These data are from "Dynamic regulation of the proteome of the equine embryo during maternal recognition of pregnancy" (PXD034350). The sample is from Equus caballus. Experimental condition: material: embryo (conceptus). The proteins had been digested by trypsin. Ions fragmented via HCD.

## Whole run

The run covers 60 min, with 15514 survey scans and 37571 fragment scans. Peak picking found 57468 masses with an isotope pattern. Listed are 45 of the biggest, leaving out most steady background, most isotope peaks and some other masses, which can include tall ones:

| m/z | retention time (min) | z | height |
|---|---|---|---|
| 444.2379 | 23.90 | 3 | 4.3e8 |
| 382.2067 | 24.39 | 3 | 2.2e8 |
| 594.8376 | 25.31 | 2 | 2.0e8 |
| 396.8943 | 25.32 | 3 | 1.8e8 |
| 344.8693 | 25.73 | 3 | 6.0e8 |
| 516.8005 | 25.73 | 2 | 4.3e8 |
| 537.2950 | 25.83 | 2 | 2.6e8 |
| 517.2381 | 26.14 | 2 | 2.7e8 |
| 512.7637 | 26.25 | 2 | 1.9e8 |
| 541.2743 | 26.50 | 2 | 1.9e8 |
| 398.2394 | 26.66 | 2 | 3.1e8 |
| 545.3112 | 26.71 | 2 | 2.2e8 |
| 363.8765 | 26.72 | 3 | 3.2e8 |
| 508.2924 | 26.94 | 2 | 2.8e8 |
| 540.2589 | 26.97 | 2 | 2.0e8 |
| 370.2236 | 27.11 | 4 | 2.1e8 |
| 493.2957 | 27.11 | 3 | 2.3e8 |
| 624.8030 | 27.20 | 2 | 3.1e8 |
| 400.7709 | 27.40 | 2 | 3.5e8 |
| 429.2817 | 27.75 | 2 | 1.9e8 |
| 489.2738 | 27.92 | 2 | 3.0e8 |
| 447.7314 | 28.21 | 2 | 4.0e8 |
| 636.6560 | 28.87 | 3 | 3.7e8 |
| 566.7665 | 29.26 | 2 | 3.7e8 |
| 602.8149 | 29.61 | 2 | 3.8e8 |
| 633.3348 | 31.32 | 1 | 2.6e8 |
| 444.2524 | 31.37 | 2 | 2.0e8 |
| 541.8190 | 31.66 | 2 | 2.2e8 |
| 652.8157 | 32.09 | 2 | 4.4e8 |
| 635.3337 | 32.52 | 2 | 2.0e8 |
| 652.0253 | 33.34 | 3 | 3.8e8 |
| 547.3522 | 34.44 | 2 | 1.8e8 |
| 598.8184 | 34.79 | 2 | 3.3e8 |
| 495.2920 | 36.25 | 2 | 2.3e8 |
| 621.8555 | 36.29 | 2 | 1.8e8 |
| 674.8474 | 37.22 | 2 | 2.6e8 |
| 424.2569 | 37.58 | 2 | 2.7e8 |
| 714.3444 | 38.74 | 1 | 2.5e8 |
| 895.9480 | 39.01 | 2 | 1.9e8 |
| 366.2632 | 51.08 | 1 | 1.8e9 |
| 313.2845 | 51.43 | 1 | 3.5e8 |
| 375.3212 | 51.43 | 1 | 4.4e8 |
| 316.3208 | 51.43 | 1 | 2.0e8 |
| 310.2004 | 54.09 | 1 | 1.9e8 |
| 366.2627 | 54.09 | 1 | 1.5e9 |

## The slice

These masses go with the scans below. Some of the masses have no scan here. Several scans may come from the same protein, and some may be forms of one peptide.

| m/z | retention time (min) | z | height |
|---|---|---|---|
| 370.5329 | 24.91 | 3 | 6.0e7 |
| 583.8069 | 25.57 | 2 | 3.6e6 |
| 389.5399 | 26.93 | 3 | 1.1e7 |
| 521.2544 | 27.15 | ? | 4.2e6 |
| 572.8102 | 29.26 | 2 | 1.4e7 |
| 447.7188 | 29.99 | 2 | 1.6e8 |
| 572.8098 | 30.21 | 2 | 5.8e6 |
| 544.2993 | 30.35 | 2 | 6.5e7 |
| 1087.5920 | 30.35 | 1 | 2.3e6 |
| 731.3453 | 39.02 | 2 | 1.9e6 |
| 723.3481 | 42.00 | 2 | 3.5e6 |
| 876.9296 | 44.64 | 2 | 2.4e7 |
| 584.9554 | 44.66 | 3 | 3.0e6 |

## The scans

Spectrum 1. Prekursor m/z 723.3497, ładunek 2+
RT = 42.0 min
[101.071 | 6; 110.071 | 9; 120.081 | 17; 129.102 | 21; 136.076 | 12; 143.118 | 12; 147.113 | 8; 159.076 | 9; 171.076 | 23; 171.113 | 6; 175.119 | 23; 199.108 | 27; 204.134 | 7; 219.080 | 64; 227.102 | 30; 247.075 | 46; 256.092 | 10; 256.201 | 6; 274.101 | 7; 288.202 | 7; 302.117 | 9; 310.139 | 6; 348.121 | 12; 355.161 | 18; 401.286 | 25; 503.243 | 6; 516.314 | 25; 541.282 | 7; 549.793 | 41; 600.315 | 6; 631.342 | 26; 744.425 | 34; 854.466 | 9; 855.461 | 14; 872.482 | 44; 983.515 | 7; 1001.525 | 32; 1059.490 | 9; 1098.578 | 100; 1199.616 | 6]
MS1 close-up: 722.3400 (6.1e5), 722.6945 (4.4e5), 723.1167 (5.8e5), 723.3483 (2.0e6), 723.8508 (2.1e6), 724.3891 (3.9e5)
ID: DMTPEQLDDILR
Confidence in the match: almost certain, 99%
From: Sodium/potassium-transporting ATPase subunit alpha-1 (ATP1A1, P18907)
What each peak is: [(101.071, "imm. Q"), (171.113, "internal-TP-CO"), (175.119, "y1"), (199.108, "internal-TP"), (219.080, "a2"), (227.102, "internal-PE"), (247.075, "b2"), (288.202, "y2"), (348.121, "b3"), (355.161, "internal-PEQ"), (401.286, "y3"), (516.314, "y4"), (541.282, "y9-NH3^2"), (549.793, "y9^2"), (600.315, "y10^2"), (631.342, "y5"), (744.425, "y6"), (854.466, "y7-H2O"), (855.461, "y7-NH3"), (872.482, "y7"), (983.515, "y8-H2O"), (1001.525, "y8"), (1098.578, "y9"), (1199.616, "y10")]

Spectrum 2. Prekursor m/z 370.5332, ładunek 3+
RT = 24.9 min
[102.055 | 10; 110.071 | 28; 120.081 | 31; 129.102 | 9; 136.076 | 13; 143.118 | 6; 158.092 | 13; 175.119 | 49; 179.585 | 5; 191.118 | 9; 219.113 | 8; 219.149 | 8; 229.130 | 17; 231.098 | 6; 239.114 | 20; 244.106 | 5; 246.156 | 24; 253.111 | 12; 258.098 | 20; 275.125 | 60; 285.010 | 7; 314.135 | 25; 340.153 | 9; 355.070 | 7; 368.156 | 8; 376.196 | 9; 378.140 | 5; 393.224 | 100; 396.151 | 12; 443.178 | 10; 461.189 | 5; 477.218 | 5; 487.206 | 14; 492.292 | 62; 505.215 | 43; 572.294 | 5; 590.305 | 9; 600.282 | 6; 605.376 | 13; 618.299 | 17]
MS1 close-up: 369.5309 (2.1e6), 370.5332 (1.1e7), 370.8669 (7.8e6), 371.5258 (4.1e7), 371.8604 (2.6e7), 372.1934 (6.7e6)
ID: HHTEIVFAR
Confidence in the match: almost certain, 99%
From: Sodium/potassium-transporting ATPase subunit alpha-1 (ATP1A1, P18907)
What each peak is: [(102.055, "imm. E"), (110.071, "imm. H"), (120.081, "imm. F"), (158.092, "y1-NH3"), (175.119, "y1"), (179.585, "b3-H2O^2"), (191.118, "internal-FA-CO"), (219.113, "internal-FA"), (229.130, "y2-NH3"), (231.098, "internal-TE"), (239.114, "internal-HT"), (244.106, "b4-H2O^2"), (246.156, "y2"), (253.111, "b4^2"), (275.125, "b2"), (368.156, "internal-HTE"), (376.196, "y3-NH3"), (393.224, "y3"), (477.218, "a4"), (487.206, "b4-H2O"), (492.292, "y4"), (505.215, "b4"), (590.305, "a5"), (600.282, "b5-H2O"), (605.376, "y5"), (618.299, "b5")]

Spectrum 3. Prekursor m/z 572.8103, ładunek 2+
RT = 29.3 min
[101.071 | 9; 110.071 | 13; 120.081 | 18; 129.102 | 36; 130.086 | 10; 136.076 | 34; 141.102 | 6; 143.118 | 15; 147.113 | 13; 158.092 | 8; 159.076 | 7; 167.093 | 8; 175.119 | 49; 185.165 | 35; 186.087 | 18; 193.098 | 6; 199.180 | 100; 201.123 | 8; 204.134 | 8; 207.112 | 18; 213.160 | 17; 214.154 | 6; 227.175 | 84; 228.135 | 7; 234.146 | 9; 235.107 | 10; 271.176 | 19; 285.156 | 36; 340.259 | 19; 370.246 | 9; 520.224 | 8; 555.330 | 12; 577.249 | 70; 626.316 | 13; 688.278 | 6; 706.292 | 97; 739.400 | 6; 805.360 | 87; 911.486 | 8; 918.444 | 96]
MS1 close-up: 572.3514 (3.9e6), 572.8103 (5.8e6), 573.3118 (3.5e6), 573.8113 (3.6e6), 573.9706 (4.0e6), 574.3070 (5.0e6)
ID: no peptide assigned

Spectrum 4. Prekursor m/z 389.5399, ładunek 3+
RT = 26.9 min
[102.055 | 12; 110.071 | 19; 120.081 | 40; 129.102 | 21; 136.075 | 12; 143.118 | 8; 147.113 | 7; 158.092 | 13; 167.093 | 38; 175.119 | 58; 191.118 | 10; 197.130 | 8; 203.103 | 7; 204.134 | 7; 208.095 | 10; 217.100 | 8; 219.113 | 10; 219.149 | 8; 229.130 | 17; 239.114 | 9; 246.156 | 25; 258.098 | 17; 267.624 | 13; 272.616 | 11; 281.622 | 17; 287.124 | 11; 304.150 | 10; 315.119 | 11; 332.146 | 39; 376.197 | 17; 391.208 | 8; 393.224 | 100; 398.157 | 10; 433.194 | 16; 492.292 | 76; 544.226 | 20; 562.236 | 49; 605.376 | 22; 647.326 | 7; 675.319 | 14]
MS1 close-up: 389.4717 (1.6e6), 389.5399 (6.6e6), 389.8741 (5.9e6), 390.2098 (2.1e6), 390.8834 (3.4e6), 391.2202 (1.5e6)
Compared with scan 2, this peptide measures about 57.02 Da heavier. Shared peaks include scan 2's y1, y2, y3, y4 and y5. Shifted by that mass, divided by the ion's charge: that scan's b2 to 332.146, b4 to 562.236, b4^2 to 281.622, b5 to 675.319.
ID: [Carbamidomethyl]-HHTEIVFAR
Confidence in the match: more likely than not, 65%
Competing matches: HH[Carbamidomethyl]TEIVFAR, less likely, 5%; H[Carbamidomethyl]HTEIVFAR, less likely, 5%
Too few site-determining ions to place the modification firmly.
From: Sodium/potassium-transporting ATPase subunit alpha-1 (ATP1A1, P18907), if the peptide is right
What each peak is for the leading candidate: [(102.055, "imm. E"), (110.071, "imm. H"), (120.081, "imm. F"), (158.092, "y1-NH3"), (167.093, "a1"), (175.119, "y1"), (191.118, "internal-FA-CO"), (208.095, "b3-H2O^2"), (217.100, "b3^2"), (219.113, "internal-FA"), (229.130, "y2-NH3"), (239.114, "internal-HT"), (246.156, "y2"), (272.616, "b4-H2O^2"), (281.622, "b4^2"), (304.150, "a2"), (332.146, "b2"), (376.197, "y3-NH3"), (393.224, "y3"), (433.194, "b3"), (492.292, "y4"), (544.226, "b4-H2O"), (562.236, "b4"), (605.376, "y5"), (647.326, "a5"), (675.319, "b5")]

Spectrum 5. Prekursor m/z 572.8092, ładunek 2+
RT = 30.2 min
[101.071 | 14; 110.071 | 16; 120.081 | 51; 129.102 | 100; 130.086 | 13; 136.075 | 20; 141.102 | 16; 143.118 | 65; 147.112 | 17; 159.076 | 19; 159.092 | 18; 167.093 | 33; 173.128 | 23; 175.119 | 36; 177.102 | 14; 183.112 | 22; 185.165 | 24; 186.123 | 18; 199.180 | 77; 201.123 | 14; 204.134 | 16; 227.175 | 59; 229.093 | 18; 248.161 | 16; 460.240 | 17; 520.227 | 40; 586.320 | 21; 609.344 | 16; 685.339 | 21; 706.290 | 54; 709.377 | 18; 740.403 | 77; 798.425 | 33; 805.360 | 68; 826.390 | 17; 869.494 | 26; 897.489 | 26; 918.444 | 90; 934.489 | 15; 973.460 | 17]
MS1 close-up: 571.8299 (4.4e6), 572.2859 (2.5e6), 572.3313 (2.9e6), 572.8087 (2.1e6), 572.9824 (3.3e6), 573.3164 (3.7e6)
ID: LIIVE[Carbamidomethyl]GC[Carbamidomethyl]QR
Confidence in the match: more likely than not, 75%
From: Sodium/potassium-transporting ATPase subunit alpha-1 (ATP1A1, P18907), if the peptide is right
What each peak is: [(101.071, "imm. Q"), (175.119, "y1"), (199.180, "a2"), (227.175, "b2"), (520.227, "y4"), (706.290, "y5"), (805.360, "y6"), (918.444, "y7")]

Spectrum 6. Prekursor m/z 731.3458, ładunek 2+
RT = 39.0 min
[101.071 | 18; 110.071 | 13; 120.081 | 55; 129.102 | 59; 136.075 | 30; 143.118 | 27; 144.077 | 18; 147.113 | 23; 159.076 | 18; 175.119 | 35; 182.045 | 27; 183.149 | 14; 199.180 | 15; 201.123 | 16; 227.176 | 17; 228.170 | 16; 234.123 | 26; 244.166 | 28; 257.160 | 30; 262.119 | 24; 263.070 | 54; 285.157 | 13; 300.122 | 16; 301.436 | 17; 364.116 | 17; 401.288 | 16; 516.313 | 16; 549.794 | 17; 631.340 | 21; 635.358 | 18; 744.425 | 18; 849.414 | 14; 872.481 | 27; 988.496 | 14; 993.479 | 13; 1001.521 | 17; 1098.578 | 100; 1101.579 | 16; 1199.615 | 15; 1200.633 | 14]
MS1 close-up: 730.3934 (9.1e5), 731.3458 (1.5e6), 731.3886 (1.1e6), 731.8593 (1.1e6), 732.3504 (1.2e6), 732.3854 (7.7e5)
Compared with scan 1, the neutral mass is about 15.99 Da heavier. Recurring here: scan 1's y4, y5, y6, y7, y8, y9, y9^2 and y10. Moved by the same mass: scan 1's b2 to 263.070, b3 to 364.116.
ID: DM[Oxidation]TPEQLDDILR
Confidence in the match: almost certain, 99%
From: Sodium/potassium-transporting ATPase subunit alpha-1 (ATP1A1, P18907)
What each peak is: [(101.071, "imm. Q"), (175.119, "y1"), (263.070, "b2"), (364.116, "b3"), (401.288, "y3"), (516.313, "y4"), (549.794, "y9^2"), (631.340, "y5"), (744.425, "y6"), (872.481, "y7"), (1001.521, "y8"), (1098.578, "y9"), (1199.615, "y10")]

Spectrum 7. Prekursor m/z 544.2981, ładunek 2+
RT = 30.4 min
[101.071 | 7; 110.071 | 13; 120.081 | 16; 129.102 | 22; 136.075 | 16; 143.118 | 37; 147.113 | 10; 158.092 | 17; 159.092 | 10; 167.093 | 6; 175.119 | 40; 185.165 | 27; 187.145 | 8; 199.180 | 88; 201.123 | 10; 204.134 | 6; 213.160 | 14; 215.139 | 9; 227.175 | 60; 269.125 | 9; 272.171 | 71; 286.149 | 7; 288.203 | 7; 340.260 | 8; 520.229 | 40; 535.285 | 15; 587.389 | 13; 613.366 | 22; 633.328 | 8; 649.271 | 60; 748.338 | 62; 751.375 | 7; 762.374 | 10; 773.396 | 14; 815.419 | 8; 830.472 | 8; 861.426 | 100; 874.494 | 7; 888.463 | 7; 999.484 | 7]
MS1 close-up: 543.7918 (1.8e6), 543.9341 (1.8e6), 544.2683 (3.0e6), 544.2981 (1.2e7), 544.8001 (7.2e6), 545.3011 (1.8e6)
ID: LIIVEGC[Carbamidomethyl]QR
Confidence in the match: highly likely, 90%
From: Sodium/potassium-transporting ATPase subunit alpha-1 (ATP1A1, P18907)
What each peak is: [(101.071, "imm. Q"), (158.092, "y1-NH3"), (175.119, "y1"), (185.165, "internal-IV-CO"), (199.180, "a2"), (213.160, "internal-IV"), (227.175, "b2"), (286.149, "y2-NH3"), (340.260, "b3"), (520.229, "y4"), (649.271, "y5"), (748.338, "y6"), (861.426, "y7")]

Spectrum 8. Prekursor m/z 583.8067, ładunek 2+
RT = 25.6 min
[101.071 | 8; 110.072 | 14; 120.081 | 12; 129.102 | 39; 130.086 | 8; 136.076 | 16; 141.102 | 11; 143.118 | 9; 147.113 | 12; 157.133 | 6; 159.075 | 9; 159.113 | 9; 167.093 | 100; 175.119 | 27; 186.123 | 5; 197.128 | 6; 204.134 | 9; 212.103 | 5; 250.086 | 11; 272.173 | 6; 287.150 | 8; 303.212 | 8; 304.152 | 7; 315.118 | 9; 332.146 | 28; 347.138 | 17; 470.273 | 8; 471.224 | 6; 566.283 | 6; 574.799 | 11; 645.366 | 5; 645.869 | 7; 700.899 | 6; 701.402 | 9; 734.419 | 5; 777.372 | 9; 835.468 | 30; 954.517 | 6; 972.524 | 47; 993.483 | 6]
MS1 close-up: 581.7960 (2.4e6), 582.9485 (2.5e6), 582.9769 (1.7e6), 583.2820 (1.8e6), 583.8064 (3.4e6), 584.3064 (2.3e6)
ID: H[Carbamidomethyl]HTEIVFAR
Confidence in the match: about even, 50%
Competing matches: [Carbamidomethyl]-HHTEIVFAR, less likely, 35%
Too few site-determining ions to place the modification firmly.
From: Sodium/potassium-transporting ATPase subunit alpha-1 (ATP1A1, P18907)
What each peak is for the leading candidate: [(110.072, "imm. H"), (120.081, "imm. F"), (167.093, "a1"), (175.119, "y1"), (304.152, "a2"), (332.146, "b2"), (574.799, "p-H2O^2"), (734.419, "y6"), (835.468, "y7"), (954.517, "y8-H2O"), (972.524, "y8")]

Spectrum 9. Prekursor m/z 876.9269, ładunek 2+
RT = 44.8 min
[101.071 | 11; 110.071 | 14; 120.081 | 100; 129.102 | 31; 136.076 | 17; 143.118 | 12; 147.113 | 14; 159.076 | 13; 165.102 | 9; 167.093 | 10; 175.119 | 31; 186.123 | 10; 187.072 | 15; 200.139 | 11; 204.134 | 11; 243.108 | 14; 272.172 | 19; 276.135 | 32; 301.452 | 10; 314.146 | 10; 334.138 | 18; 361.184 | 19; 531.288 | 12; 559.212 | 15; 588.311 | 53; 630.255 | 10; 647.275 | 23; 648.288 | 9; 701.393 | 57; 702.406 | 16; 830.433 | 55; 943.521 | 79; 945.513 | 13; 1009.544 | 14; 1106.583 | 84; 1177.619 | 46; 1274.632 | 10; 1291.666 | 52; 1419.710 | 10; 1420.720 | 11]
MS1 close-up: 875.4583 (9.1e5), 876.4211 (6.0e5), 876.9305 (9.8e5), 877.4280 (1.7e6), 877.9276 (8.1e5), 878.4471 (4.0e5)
ID: DAFQNAYLELGGLGER
Confidence in the match: almost certain, 99%
From: Sodium/potassium-transporting ATPase subunit alpha-1 (ATP1A1, P18907)
What each peak is: [(101.071, "imm. Q"), (120.081, "imm. F"), (136.076, "imm. Y"), (159.076, "a2"), (175.119, "y1"), (187.072, "b2"), (243.108, "internal-QN"), (276.135, "internal-FQ"), (314.146, "internal-QNA"), (334.138, "b3"), (361.184, "y3"), (531.288, "y5"), (559.212, "b5-NH3"), (588.311, "y6"), (630.255, "b6-NH3"), (647.275, "b6"), (701.393, "y7"), (830.433, "y8"), (943.521, "y9"), (1106.583, "y10"), (1177.619, "y11"), (1274.632, "y12-NH3"), (1291.666, "y12"), (1419.710, "y13"), (1420.720, "y13 isotope")]

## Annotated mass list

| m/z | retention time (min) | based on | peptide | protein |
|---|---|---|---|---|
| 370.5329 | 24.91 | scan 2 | HHTEIVFAR | ATP1A1 |
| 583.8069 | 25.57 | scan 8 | H[Carbamidomethyl]HTEIVFAR (site uncertain) | ATP1A1 |
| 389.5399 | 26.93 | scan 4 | [Carbamidomethyl]-HHTEIVFAR (uncertain) | ATP1A1, if the peptide is right |
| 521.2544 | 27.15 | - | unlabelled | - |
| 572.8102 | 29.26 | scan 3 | unlabelled | - |
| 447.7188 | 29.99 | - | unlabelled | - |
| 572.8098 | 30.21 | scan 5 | LIIVE[Carbamidomethyl]GC[Carbamidomethyl]QR (uncertain) | ATP1A1, if the peptide is right |
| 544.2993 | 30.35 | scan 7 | LIIVEGC[Carbamidomethyl]QR | ATP1A1 |
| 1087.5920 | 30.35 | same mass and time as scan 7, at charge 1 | LIIVEGC[Carbamidomethyl]QR | ATP1A1 |
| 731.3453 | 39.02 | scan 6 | DM[Oxidation]TPEQLDDILR | ATP1A1 |
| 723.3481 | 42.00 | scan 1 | DMTPEQLDDILR | ATP1A1 |
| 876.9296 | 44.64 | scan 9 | DAFQNAYLELGGLGER | ATP1A1 |
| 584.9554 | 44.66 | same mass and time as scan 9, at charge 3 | DAFQNAYLELGGLGER | ATP1A1 |

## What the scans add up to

- Scans 1, 2, 6, 7, 8 and 9: 4 peptides of Sodium/potassium-transporting ATPase subunit alpha-1 (ATP1A1, P18907). These scans cover residues 534-549, 670-690 and 697-705 of its 1021 residues. Scans 4 and 5 may belong here too.